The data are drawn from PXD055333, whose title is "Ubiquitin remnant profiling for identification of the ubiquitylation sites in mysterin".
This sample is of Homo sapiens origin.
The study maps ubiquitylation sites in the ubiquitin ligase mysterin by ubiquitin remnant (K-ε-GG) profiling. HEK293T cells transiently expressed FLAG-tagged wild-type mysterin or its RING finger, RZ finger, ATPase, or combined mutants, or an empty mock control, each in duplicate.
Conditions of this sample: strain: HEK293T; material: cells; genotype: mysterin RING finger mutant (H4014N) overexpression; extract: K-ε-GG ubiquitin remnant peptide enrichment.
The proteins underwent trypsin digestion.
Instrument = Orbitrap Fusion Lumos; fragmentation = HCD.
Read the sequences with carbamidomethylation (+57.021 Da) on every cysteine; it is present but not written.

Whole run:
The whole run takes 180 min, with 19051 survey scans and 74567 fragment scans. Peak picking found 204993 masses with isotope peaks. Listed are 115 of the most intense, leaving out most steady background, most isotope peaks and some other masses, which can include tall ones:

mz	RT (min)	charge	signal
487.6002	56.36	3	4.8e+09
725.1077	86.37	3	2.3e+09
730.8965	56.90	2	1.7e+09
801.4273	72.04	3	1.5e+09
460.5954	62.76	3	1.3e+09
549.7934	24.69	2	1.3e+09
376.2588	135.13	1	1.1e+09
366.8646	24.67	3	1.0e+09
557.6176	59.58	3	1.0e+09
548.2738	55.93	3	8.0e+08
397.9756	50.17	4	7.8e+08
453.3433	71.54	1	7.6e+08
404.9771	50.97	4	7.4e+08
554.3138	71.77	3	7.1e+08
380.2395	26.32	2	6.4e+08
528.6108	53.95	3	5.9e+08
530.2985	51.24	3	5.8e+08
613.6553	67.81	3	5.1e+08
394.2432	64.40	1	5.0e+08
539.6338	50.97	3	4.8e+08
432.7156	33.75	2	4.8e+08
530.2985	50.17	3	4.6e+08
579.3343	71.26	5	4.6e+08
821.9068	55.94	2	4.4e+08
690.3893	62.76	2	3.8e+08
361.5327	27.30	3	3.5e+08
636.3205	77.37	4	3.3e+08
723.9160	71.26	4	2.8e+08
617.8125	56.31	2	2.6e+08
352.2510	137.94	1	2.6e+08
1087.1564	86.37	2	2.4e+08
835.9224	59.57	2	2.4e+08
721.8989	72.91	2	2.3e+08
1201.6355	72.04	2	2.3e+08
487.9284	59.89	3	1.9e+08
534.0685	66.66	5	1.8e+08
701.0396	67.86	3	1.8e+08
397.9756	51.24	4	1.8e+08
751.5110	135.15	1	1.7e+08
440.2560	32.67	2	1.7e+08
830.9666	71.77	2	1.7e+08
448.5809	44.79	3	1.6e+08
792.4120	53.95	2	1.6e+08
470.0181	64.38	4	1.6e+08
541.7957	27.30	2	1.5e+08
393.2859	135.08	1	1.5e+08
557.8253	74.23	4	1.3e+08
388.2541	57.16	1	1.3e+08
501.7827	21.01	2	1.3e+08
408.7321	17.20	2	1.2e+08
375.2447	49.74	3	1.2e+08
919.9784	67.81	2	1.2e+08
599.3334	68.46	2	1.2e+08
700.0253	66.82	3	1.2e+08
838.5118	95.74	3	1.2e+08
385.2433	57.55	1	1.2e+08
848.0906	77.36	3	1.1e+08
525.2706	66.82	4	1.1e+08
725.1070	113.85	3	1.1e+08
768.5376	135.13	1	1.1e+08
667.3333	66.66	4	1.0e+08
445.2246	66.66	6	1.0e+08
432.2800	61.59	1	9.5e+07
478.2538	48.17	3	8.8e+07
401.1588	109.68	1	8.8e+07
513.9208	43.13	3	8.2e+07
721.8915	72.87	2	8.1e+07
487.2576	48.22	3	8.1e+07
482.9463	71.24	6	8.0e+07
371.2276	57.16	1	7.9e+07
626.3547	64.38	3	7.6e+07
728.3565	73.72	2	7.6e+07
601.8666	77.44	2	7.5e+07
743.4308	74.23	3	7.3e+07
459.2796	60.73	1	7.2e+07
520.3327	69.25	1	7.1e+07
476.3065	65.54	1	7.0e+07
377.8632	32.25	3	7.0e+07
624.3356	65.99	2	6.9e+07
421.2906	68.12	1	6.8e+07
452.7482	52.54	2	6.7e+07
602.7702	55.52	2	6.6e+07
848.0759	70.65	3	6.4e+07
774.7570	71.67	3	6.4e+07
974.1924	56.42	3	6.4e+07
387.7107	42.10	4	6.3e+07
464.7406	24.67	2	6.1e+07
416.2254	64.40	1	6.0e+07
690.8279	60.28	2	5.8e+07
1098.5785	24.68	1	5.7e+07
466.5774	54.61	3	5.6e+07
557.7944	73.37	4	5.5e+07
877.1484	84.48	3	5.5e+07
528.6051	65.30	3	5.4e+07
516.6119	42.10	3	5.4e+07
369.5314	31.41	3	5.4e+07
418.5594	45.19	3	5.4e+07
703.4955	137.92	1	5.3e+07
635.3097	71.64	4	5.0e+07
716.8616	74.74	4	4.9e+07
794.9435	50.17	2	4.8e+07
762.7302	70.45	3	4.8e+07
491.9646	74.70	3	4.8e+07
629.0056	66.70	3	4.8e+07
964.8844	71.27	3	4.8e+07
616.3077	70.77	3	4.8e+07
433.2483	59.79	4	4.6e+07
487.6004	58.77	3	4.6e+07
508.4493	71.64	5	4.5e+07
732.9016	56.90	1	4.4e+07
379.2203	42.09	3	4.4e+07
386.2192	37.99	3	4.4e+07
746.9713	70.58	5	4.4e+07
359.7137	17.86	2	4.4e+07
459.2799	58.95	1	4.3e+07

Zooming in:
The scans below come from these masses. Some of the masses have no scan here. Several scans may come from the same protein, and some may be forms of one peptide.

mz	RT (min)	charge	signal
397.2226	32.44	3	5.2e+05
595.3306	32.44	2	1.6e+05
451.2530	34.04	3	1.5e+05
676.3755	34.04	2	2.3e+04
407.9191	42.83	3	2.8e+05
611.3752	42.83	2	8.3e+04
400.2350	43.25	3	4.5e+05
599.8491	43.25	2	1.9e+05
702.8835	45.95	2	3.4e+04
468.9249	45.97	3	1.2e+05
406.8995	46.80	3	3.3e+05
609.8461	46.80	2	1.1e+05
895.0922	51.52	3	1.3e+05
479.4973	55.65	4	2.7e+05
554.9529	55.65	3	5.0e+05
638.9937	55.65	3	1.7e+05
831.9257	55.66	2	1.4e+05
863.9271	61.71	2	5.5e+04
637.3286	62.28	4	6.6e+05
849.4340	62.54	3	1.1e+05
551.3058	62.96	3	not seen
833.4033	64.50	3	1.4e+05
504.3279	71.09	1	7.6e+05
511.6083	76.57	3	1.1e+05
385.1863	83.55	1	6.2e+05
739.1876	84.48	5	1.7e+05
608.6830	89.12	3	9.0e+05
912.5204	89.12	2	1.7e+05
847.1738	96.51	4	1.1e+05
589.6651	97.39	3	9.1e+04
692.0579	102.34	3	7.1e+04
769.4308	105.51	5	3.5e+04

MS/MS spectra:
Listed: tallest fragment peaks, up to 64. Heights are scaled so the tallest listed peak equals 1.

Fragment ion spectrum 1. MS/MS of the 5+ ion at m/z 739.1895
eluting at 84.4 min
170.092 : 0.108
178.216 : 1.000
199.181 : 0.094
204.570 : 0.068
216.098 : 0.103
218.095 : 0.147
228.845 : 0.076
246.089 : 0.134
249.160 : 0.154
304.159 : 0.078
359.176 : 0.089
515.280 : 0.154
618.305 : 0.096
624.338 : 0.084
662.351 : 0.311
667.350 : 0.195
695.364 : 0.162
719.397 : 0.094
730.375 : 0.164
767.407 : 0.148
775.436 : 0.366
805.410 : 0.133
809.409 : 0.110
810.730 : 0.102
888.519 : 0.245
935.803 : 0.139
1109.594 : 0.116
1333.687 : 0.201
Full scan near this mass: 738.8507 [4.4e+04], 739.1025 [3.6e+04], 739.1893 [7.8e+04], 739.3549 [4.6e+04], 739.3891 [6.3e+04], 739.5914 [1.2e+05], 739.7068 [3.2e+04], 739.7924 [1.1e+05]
Possible identities:
#1 NMLEAVHTIHQHGIVHSDLK(gg)PANFLIVDGMLK [weak]
What each peak is: a2 = 218.095 | b2 = 246.089 | b3 = 359.176 | y6 = 662.351 | y7 = 775.436 | y8 = 888.519 | y23-NH3^2 = 1333.687

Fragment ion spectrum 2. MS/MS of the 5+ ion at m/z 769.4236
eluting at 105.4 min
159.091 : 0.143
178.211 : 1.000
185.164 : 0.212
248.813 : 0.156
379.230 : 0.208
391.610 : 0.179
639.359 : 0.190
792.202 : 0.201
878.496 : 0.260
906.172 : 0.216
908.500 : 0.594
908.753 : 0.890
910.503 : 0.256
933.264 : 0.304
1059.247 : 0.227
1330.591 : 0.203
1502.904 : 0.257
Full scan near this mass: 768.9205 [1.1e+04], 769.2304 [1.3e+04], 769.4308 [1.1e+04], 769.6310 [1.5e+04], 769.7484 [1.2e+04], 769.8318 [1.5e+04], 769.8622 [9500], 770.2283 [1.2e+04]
Possible identities: no reliable match

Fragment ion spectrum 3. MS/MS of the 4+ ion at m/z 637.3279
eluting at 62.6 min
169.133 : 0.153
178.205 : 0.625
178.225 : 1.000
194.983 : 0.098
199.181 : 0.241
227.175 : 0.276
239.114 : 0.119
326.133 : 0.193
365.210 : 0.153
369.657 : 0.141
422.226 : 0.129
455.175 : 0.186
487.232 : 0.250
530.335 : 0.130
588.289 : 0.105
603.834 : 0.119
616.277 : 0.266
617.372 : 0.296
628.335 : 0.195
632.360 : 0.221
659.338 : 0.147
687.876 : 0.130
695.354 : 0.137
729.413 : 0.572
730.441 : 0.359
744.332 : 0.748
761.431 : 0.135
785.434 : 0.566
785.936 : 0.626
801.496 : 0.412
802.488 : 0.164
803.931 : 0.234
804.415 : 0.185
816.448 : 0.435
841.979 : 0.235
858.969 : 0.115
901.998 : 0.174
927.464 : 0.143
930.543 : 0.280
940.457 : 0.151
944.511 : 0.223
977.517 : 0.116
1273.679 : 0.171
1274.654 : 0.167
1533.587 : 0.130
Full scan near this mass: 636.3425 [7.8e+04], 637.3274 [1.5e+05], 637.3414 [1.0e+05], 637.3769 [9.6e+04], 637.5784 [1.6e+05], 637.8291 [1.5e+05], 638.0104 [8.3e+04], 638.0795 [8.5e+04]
Possible identities:
#1 HTTFEQPVFSVSK(gg)QSPPISTSK [very strong]
What each peak is: b2 = 239.114 | y7^2 = 365.210 | y4 = 422.226 | b4 = 487.232 | b5 = 616.277 | y11-H2O^2 = 628.335 | y6 = 632.360 | y7 = 729.413 | b6 = 744.332 | y14^2 = 803.931 | y8 = 816.448 | y16^2 = 901.998 | y9-NH3 = 927.464 | b8 = 940.457 | y9 = 944.511 | y11 = 1273.679

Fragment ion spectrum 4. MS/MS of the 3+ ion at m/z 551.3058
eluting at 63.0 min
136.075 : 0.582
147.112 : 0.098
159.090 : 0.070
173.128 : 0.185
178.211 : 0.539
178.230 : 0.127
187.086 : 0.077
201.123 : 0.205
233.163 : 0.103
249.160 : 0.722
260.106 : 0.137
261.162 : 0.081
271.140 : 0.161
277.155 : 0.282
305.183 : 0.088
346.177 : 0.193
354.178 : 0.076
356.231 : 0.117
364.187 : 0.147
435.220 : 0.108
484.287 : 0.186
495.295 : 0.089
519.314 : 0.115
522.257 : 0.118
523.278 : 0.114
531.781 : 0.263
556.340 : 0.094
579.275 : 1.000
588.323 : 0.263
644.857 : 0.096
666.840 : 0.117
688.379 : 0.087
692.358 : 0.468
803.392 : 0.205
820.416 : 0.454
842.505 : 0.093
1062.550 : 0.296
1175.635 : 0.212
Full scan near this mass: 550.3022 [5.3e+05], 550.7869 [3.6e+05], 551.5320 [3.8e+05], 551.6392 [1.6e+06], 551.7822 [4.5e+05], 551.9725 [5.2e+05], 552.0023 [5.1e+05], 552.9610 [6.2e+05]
Possible identities:
#1 IYSILK(gg)QIGSGGSSK [very strong]
What each peak is: immonium Y = 136.075 | y1 = 147.112 | int SI-CO = 173.128 | int SI = 201.123 | a2 = 249.160 | b2 = 277.155 | b3-H2O = 346.177 | int LK(gg) = 356.231 | b3 = 364.187 | y5 = 435.220 | int LK(gg)Q = 484.287 | y6 = 522.257 | y10^2 = 531.781 | y7 = 579.275 | y11^2 = 588.323 | y12^2 = 644.857 | y13^2 = 688.379 | y8 = 692.358 | y9-NH3 = 803.392 | y9 = 820.416 | y10 = 1062.550 | y11 = 1175.635

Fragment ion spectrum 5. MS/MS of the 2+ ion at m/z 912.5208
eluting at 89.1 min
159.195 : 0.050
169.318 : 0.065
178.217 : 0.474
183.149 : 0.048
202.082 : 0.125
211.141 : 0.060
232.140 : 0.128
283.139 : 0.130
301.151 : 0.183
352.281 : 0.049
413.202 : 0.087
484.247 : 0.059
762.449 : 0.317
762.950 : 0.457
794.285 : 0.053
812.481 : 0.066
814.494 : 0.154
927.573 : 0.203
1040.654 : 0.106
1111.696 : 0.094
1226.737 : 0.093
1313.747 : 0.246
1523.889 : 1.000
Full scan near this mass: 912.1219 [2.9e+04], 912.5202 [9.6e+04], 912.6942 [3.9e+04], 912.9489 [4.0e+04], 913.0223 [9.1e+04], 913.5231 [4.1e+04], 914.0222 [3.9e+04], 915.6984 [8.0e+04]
Possible identities:
#1 NSVPLSDALLNK(gg)LIGR [very strong]
What each peak is: b2 = 202.082 | y2 = 232.140 | b3-H2O = 283.139 | b3 = 301.151 | int PLSD = 413.202 | y13^2 = 762.449 | y13^2 isotope = 762.950 | y6 = 814.494 | y7 = 927.573 | y8 = 1040.654 | y9 = 1111.696 | y11 = 1313.747 | y13 = 1523.889

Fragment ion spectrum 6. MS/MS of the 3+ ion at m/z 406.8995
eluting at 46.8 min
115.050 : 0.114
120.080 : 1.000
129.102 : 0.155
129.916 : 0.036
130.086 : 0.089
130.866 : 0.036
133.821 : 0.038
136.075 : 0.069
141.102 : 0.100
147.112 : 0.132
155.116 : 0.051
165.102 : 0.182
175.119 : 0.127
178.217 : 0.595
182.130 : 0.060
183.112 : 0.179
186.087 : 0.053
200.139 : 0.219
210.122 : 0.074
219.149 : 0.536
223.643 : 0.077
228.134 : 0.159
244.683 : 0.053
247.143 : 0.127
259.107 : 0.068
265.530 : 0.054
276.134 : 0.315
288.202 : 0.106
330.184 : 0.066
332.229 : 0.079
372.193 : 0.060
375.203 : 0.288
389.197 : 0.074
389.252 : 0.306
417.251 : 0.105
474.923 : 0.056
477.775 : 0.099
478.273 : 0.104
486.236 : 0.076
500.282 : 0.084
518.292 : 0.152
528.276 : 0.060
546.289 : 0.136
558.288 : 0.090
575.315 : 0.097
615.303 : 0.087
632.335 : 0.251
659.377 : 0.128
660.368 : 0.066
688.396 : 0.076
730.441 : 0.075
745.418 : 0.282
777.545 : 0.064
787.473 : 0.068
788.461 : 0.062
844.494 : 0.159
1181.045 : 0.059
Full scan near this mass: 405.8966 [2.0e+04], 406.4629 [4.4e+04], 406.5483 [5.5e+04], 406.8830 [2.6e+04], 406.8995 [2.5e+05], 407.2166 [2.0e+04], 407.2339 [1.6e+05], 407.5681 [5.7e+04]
Possible identities:
#1 VFQVLNEK(gg)K [very strong]
What each peak is: immonium F = 120.080 | y1-H2O = 129.102 | y1-NH3 = 130.086 | y1 = 147.112 | int QV-CO = 200.139 | a2 = 219.149 | int QV = 228.134 | b2 = 247.143 | int FQ = 276.134 | b3 = 375.203 | y2 = 389.252 | y7-H2O^2 = 477.775 | y7-H2O^2 isotope = 478.273 | y3-H2O = 500.282 | y3 = 518.292 | b8-NH3^2 = 528.276 | y4-NH3 = 615.303 | y4 = 632.335 | y5 = 745.418 | y6 = 844.494

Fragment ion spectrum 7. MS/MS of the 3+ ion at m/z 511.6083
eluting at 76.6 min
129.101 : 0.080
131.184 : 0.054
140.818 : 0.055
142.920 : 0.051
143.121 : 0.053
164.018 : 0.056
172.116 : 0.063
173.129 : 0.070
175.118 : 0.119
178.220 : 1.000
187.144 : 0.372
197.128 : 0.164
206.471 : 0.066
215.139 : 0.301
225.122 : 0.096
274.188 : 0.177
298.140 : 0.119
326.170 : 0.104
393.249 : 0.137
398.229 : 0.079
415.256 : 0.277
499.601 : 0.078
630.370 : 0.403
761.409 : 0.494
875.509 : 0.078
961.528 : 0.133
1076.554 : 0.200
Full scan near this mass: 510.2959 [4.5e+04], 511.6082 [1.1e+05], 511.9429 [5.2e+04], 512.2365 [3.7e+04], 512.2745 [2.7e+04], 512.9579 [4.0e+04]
Possible identities:
#1 ELTIDSIMNK(gg)VR [very strong]
What each peak is: y1 = 175.118 | a2 = 215.139 | b2-H2O = 225.122 | y2 = 274.188 | b3-H2O = 326.170 | y4 = 630.370 | y5 = 761.409 | y7 = 961.528 | y8 = 1076.554

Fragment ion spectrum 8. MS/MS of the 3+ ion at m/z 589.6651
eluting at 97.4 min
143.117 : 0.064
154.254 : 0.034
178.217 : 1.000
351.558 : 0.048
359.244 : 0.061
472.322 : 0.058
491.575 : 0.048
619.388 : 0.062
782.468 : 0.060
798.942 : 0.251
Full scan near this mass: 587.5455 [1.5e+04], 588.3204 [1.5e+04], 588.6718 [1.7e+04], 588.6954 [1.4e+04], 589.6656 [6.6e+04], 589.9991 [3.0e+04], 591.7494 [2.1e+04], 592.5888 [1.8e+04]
Possible identities:
#1 GLSELRSELYFLIAR [strong]
What each peak is: a2 = 143.117 | y3 = 359.244 | y4 = 472.322 | y5 = 619.388 | y6 = 782.468 | y13^2 = 798.942

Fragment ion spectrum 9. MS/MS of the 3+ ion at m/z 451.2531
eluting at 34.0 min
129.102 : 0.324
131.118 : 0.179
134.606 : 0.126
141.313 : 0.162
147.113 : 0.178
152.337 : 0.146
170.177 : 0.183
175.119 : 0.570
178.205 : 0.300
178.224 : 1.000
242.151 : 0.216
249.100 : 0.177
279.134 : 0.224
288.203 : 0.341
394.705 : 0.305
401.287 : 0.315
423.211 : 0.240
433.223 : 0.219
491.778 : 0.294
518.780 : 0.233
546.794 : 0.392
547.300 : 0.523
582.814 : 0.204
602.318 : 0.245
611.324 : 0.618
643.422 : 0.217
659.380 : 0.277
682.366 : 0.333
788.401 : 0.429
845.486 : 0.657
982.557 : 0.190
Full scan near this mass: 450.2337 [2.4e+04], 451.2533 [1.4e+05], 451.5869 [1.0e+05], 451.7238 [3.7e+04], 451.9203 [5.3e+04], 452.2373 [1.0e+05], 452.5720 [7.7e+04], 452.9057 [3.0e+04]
Possible identities:
#1 LQQHSDK(gg)IIR [very strong]
What each peak is: y1 = 175.119 | b2 = 242.151 | y2 = 288.203 | y3 = 401.287 | y7^2 = 491.778 | y8-H2O^2 = 546.794 | y8-NH3^2 = 547.300 | y9-NH3^2 = 611.324 | y4 = 643.422 | y6 = 845.486 | y7 = 982.557

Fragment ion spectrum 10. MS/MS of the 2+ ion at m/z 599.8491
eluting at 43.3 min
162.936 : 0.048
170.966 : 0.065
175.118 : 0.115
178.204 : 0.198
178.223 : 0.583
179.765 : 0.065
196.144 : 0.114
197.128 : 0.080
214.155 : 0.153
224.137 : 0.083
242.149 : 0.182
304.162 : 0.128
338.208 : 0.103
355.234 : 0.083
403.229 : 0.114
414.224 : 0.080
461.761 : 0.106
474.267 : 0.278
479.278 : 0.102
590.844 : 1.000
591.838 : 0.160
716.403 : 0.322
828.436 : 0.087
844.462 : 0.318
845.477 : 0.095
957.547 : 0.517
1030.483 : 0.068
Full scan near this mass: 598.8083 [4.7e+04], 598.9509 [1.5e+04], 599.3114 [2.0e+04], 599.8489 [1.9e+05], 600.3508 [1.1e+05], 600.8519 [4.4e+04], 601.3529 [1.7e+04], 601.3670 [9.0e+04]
Possible identities:
#1 QLLQK(gg)AVER [very strong]
What each peak is: y1 = 175.118 | a2 = 214.155 | b2-H2O = 224.137 | b2 = 242.149 | y2 = 304.162 | b3-NH3 = 338.208 | b3 = 355.234 | y3 = 403.229 | y6-NH3^2 = 414.224 | y4 = 474.267 | y7^2 = 479.278 | prec-H2O^2 = 590.844 | y5 = 716.403 | y6 = 844.462 | y7 = 957.547

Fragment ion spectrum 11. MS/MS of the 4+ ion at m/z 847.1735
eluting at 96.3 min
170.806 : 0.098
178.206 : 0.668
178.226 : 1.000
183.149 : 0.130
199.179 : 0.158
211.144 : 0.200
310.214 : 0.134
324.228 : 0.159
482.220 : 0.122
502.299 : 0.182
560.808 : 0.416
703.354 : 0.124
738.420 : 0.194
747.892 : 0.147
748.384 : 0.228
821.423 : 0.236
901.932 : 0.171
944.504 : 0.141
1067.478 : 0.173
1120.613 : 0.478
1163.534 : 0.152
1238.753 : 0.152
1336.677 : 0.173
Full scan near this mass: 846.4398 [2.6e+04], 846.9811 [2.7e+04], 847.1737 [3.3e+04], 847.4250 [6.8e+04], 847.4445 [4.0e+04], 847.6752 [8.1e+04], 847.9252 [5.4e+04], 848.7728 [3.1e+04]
Possible identities:
#1 LPLVVEDFVK(gg)DSGACFSASEPDAVHVVLDR [strong]
What each peak is: a2 = 183.149 | b2 = 211.144 | int PLV = 310.214 | b3 = 324.228 | y4 = 502.299 | y10^2 = 560.808 | y6 = 738.420 | y14^2 = 747.892 | b13-H2O^2 = 748.384 | y15^2 = 821.423 | y10 = 1120.613 | y12 = 1336.677

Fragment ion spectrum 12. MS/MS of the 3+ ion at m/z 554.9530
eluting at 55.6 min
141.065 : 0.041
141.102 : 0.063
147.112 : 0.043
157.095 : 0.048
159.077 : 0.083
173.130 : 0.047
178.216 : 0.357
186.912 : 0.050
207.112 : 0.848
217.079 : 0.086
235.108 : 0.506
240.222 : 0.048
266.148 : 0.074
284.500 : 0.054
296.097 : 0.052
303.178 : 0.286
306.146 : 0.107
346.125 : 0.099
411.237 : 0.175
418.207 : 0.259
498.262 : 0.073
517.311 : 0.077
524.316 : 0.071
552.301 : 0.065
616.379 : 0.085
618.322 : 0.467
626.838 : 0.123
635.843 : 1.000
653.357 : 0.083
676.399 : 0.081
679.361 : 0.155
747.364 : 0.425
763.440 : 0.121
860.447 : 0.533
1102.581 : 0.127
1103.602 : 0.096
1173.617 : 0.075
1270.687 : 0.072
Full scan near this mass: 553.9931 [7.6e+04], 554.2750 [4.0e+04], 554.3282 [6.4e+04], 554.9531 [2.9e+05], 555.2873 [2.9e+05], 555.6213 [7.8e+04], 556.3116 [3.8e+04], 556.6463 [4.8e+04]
Possible identities:
#1 AYASPAK(gg)LESIDGAR [very strong]
What each peak is: int AS-H2O = 141.065 | int AS = 159.077 | a2 = 207.112 | b2 = 235.108 | y5^2 = 266.148 | y3 = 303.178 | b3 = 306.146 | int PAK(gg) = 411.237 | y4 = 418.207 | int PAK(gg)L = 524.316 | y6 = 618.322 | y11-H2O^2 = 626.838 | y11^2 = 635.843 | y12^2 = 679.361 | y7 = 747.364 | y8 = 860.447 | y9 = 1102.581 | y10 = 1173.617 | y11 = 1270.687

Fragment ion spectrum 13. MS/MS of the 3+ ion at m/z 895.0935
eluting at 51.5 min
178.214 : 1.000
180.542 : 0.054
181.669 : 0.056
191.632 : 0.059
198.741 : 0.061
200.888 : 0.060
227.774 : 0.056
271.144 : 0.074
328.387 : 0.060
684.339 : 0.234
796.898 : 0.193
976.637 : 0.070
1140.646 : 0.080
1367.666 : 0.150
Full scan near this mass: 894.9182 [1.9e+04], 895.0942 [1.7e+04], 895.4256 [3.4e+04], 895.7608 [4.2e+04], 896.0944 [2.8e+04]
Possible identities:
#1 ALASGTEASSTDPGAPGGPGGAEGPMAK(gg)K [weak]
#2 ALASGTEASSTDPGAPGGPGGAEGPMAKK(gg) [very weak]
Positional isomers that this scan does not fully resolve.
What each peak is (first sequence): y14^2 = 684.339 | y17^2 = 796.898 | y14 = 1367.666

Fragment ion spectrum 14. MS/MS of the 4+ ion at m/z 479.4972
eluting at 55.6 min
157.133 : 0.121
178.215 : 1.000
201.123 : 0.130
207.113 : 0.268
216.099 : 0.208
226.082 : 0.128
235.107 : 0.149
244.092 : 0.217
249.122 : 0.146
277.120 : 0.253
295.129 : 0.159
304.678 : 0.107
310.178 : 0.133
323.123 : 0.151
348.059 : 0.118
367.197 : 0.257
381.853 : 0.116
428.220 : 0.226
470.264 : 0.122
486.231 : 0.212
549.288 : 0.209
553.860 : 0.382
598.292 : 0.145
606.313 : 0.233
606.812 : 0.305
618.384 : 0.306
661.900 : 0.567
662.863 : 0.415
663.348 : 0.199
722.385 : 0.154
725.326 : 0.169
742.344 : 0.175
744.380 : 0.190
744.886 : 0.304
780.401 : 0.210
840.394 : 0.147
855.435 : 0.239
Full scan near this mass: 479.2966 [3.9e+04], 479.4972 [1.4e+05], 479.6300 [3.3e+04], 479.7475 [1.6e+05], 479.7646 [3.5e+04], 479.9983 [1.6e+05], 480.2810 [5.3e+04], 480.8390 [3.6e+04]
Possible identities:
#1 NEIAYLNK(gg)LQQHSDK [very strong]
What each peak is: a2 = 216.099 | b2-H2O = 226.082 | y4-NH3^2 = 235.107 | b2 = 244.092 | b4 = 428.220 | y4 = 486.231 | y8^2 = 549.288 | y9^2 = 606.313 | y9^2 isotope = 606.812 | y10^2 = 662.863 | y6-NH3 = 725.326 | y6 = 742.344 | y11^2 = 744.380 | y11^2 isotope = 744.886 | y7 = 855.435

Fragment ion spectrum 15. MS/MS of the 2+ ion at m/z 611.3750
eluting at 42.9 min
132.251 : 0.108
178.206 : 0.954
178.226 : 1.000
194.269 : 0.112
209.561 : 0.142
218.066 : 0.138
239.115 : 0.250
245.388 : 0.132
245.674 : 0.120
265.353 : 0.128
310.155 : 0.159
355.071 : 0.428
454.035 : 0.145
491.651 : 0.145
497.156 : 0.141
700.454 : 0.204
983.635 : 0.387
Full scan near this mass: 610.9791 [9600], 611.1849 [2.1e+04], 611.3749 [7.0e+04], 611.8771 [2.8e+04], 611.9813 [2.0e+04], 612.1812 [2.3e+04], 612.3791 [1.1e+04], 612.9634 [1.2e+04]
Possible identities:
#1 THAVLVALK(gg)R [strong]
What each peak is: b2 = 239.115 | b3 = 310.155 | y5 = 700.454 | y8 = 983.635

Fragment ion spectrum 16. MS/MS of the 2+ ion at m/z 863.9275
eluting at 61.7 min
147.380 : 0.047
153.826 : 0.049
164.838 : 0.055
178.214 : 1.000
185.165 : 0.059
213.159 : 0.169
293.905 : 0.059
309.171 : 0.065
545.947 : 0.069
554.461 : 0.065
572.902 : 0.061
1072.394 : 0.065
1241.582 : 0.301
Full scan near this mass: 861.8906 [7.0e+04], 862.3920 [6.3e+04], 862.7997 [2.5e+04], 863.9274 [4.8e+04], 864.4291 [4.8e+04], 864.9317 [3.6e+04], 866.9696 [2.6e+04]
Possible identities:
#1 LVICPDEGFYK(gg)SGK [weak]
#2 LVICPDEGFYKSGK(gg) [very weak]
Positional isomers that this scan does not fully resolve.
What each peak is (first sequence): a2 = 185.165 | b2 = 213.159 | y10 = 1241.582

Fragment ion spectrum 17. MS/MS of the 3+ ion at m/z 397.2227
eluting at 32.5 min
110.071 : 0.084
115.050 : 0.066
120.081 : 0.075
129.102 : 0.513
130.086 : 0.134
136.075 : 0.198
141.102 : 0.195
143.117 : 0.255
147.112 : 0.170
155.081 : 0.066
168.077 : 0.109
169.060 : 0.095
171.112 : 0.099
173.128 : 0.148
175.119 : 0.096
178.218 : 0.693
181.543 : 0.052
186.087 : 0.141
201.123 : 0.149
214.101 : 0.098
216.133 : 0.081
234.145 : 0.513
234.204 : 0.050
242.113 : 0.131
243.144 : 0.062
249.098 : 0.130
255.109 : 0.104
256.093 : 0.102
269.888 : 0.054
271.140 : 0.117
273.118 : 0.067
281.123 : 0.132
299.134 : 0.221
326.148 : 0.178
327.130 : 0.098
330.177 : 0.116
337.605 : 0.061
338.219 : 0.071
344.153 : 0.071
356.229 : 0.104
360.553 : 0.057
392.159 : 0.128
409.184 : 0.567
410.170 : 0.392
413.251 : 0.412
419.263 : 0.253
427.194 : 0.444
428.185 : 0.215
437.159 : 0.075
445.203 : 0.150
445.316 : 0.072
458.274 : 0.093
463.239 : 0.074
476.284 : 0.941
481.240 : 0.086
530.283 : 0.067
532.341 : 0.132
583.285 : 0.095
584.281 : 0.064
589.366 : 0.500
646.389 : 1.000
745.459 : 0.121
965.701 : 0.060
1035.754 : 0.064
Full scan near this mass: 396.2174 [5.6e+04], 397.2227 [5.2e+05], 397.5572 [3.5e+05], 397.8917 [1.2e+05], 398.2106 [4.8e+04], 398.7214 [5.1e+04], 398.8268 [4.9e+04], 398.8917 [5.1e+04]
Possible identities:
#1 QGSATVGLK(gg)SK [very strong]
What each peak is: y1-H2O = 129.102 | y1-NH3 = 130.086 | int GL-CO = 143.117 | y1 = 147.112 | b2-H2O = 168.077 | b2-NH3 = 169.060 | int GL = 171.112 | int TV-CO = 173.128 | b2 = 186.087 | int TV = 201.123 | y2-H2O = 216.133 | y2 = 234.145 | b3-H2O = 255.109 | b3-NH3 = 256.093 | b3 = 273.118 | b4-H2O = 326.148 | b4-NH3 = 327.130 | int K(gg)S = 330.177 | b4 = 344.153 | int LK(gg) = 356.229 | int GLK(gg) = 413.251 | b5-H2O = 427.194 | b5-NH3 = 428.185 | b5 = 445.203 | y3-H2O = 458.274 | y3 = 476.284 | b7-H2O = 583.285 | y4 = 589.366 | y5 = 646.389 | y6 = 745.459

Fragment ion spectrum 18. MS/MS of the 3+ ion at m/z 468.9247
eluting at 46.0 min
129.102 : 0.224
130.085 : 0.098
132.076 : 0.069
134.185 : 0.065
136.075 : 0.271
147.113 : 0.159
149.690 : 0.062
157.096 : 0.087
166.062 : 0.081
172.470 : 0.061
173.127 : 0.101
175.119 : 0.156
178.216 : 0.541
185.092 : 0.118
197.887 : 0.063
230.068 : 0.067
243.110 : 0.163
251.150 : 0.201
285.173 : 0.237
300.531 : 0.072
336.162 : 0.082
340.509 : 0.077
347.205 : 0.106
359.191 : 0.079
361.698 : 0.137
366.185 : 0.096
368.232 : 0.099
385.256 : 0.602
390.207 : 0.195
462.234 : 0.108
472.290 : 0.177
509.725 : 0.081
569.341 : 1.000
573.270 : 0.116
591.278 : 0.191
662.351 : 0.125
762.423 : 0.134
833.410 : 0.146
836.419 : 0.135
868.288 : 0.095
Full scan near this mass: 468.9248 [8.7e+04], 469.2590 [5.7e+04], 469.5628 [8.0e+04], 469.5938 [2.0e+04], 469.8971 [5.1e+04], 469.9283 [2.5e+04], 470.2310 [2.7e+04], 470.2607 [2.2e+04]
Possible identities:
#1 LHDK(gg)LDPSPLR [very strong]
What each peak is: int PS-CO = 157.096 | y1 = 175.119 | int PS = 185.092 | b2 = 251.150 | y5^2 = 285.173 | y3-NH3 = 368.232 | y3 = 385.256 | y4 = 472.290 | y5 = 569.341 | b6 = 836.419

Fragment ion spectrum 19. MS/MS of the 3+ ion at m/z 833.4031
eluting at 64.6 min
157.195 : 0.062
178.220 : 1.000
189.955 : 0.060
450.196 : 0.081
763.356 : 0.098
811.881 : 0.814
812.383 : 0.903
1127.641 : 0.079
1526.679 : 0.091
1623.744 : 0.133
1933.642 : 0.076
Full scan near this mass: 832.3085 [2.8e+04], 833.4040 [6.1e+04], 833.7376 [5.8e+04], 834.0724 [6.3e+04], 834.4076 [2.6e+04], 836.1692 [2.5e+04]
Possible identities:
#1 YSQAIEALPPDK(gg)YGQNESFAR [weak]
What each peak is: b4 = 450.196 | b7 = 763.356 | y13^2 = 811.881 | y13^2 isotope = 812.383

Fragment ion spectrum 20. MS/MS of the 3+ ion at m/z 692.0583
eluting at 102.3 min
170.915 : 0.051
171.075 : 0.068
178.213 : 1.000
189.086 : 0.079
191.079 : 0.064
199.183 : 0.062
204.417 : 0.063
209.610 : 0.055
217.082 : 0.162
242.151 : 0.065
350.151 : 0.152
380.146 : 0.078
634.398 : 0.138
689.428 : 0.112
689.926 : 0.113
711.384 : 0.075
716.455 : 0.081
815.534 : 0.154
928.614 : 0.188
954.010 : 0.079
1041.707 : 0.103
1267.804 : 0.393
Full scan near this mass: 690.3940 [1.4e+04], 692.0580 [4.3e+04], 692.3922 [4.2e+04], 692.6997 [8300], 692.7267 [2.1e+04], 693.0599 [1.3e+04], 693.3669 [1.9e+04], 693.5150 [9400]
Possible identities:
#1 TDYWLQPEIIVK(gg)IITK [strong]
What each peak is: a2 = 189.086 | b2 = 217.082 | int LQ = 242.151 | int YW = 350.151 | b3 = 380.146 | y10^2 = 634.398 | y11-H2O^2 = 689.428 | y11-NH3^2 = 689.926 | y5 = 716.455 | y6 = 815.534 | y7 = 928.614 | y8 = 1041.707 | y10 = 1267.804

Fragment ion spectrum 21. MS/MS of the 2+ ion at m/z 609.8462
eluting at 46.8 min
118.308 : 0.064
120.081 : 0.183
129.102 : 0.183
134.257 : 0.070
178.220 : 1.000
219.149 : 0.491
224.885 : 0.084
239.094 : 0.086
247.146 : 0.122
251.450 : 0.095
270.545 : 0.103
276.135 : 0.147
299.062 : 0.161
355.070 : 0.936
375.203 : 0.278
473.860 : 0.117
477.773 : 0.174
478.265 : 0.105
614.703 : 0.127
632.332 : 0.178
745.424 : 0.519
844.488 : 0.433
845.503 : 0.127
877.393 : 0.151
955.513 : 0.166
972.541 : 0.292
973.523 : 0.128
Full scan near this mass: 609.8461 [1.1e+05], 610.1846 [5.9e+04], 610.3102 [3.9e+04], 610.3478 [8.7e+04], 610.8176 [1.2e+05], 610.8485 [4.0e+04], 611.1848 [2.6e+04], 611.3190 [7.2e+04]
The same neutral mass as scan 6, at another charge and at about the same time. Recurring here: that scan's b2, b3, y4, y5 and y6.
Possible identities:
#1 VFQVLNEK(gg)K [strong]
What each peak is: immonium F = 120.081 | y1-H2O = 129.102 | a2 = 219.149 | b2 = 247.146 | int FQ = 276.135 | b3 = 375.203 | y7-H2O^2 = 477.773 | y7-NH3^2 = 478.265 | y4 = 632.332 | y5 = 745.424 | y6 = 844.488 | y7-NH3 = 955.513 | y7 = 972.541

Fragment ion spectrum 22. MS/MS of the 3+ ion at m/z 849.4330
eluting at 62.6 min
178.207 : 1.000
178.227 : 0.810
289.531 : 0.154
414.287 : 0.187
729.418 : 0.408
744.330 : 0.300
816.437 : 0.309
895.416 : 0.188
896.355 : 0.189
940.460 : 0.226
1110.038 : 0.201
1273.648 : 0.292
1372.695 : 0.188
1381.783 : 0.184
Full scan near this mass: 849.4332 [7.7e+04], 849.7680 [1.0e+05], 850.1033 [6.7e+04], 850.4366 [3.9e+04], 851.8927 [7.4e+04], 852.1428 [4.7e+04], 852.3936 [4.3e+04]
The same neutral mass as scan 3, in a different charge state and at about the same time. Recurring here: scan 3's b6, b8, y7 and y8.
Possible identities:
#1 HTTFEQPVFSVSK(gg)QSPPISTSK [weak]
What each peak is: y7 = 729.418 | b6 = 744.330 | y8 = 816.437 | b8 = 940.460 | prec^2 = 1273.648

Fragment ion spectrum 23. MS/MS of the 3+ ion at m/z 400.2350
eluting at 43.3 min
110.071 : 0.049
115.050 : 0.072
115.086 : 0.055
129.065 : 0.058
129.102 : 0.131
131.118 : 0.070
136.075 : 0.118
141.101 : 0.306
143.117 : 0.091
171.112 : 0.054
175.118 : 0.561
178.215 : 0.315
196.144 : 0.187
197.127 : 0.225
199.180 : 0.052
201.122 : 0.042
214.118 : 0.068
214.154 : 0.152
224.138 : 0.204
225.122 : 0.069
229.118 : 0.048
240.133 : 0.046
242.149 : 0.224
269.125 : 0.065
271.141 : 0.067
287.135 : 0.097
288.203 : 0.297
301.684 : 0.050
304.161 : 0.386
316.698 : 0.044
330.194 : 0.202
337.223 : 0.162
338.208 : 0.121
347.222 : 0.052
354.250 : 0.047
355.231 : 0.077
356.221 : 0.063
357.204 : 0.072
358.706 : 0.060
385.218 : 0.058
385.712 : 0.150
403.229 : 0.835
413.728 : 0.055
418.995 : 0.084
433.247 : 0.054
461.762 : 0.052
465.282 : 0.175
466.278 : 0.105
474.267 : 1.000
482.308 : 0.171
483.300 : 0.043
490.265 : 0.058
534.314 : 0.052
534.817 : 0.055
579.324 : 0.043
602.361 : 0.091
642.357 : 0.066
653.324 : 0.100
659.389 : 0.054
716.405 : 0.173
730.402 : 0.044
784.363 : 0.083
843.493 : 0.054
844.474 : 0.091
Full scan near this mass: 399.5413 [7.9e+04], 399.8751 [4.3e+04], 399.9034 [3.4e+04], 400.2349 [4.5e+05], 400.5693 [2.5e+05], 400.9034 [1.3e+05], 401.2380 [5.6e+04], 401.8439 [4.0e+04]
The same neutral mass as scan 10, in a different charge state and at about the same time. The peaks in common include that scan's b2, b3, y1, y2, y3, y4, y5 and y6.
Possible identities:
#1 QLLQK(gg)AVER [very strong]
What each peak is: int AV-CO = 143.117 | int AV = 171.112 | y1 = 175.118 | int VE-CO = 201.122 | a2 = 214.154 | b2-H2O = 224.138 | b2-NH3 = 225.122 | int VE = 229.118 | b2 = 242.149 | y2-NH3 = 287.135 | y2 = 304.161 | b3-H2O = 337.223 | b3-NH3 = 338.208 | b3 = 355.231 | y5^2 = 358.706 | y3-H2O = 385.218 | y3 = 403.229 | y6-H2O^2 = 413.728 | b4-H2O = 465.282 | y4 = 474.267 | y5 = 716.405 | y6 = 844.474

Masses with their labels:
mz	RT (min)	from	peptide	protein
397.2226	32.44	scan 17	QGSATVGLK(gg)SK	PSMA1
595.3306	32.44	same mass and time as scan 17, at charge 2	QGSATVGLK(gg)SK	PSMA1
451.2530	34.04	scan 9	LQQHSDK(gg)IIR	TTK
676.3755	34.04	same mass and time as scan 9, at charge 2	LQQHSDK(gg)IIR	TTK
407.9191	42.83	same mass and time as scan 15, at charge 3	THAVLVALK(gg)R	PSMA1
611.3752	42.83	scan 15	THAVLVALK(gg)R	PSMA1
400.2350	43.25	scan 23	QLLQK(gg)AVER	TTK
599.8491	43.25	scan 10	QLLQK(gg)AVER	TTK
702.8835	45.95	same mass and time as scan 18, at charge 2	LHDK(gg)LDPSPLR	KLHL22
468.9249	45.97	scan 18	LHDK(gg)LDPSPLR	KLHL22
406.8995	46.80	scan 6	VFQVLNEK(gg)K	TTK
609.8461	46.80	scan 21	VFQVLNEK(gg)K	TTK
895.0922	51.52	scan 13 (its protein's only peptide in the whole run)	ALASGTEASSTDPGAPGGPGGAEGPMAK(gg)K (uncertain)	UBE2S, if the peptide is right (rests on one peptide)
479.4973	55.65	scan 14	NEIAYLNK(gg)LQQHSDK	TTK
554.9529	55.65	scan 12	AYASPAK(gg)LESIDGAR	GATD1
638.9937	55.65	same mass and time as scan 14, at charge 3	NEIAYLNK(gg)LQQHSDK	TTK
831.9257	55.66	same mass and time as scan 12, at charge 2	AYASPAK(gg)LESIDGAR	GATD1
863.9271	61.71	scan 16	LVICPDEGFYK(gg)SGK (uncertain)	UBE2M, if the peptide is right
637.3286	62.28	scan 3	HTTFEQPVFSVSK(gg)QSPPISTSK	TTK
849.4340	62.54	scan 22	HTTFEQPVFSVSK(gg)QSPPISTSK (uncertain)	TTK, if the peptide is right
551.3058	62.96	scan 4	IYSILK(gg)QIGSGGSSK	TTK
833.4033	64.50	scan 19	YSQAIEALPPDK(gg)YGQNESFAR (uncertain)	TTK, if the peptide is right
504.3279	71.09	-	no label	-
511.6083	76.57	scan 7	ELTIDSIMNK(gg)VR	TTK
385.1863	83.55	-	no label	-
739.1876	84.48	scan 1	NMLEAVHTIHQHGIVHSDLK(gg)PANFLIVDGMLK (uncertain)	TTK, if the peptide is right
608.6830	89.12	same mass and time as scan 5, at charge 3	NSVPLSDALLNK(gg)LIGR	TTK
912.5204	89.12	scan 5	NSVPLSDALLNK(gg)LIGR	TTK
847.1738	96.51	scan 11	LPLVVEDFVK(gg)DSGACFSASEPDAVHVVLDR	GATD1
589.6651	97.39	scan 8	GLSELRSELYFLIAR	PHIP
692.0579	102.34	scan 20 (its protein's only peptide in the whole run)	TDYWLQPEIIVK(gg)IITK	KIN (rests on one peptide)
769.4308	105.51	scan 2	no label	-

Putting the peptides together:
- Scans 3, 4, 5, 6, 7, 9, 10, 14, 21 and 23: 8 peptides of Dual specificity protein kinase TTK (TTK, P33981). These scans cover residues 10-21, 75-90, 164-172, 422-443, 524-547 and 570-587 of its 857 residues. Scans 1, 19 and 22 may belong here too.
- Scans 11 and 12: 2 peptides of Glutamine amidotransferase-like class 1 domain-containing protein 1 (GATD1, Q8NB37). These scans cover residues 71-85 and 165-194 of its 220 residues.
- Scans 15 and 17: 2 peptides of Proteasome subunit alpha type-1 (PSMA1, P25786). These scans cover residues 31-51 of its 263 residues.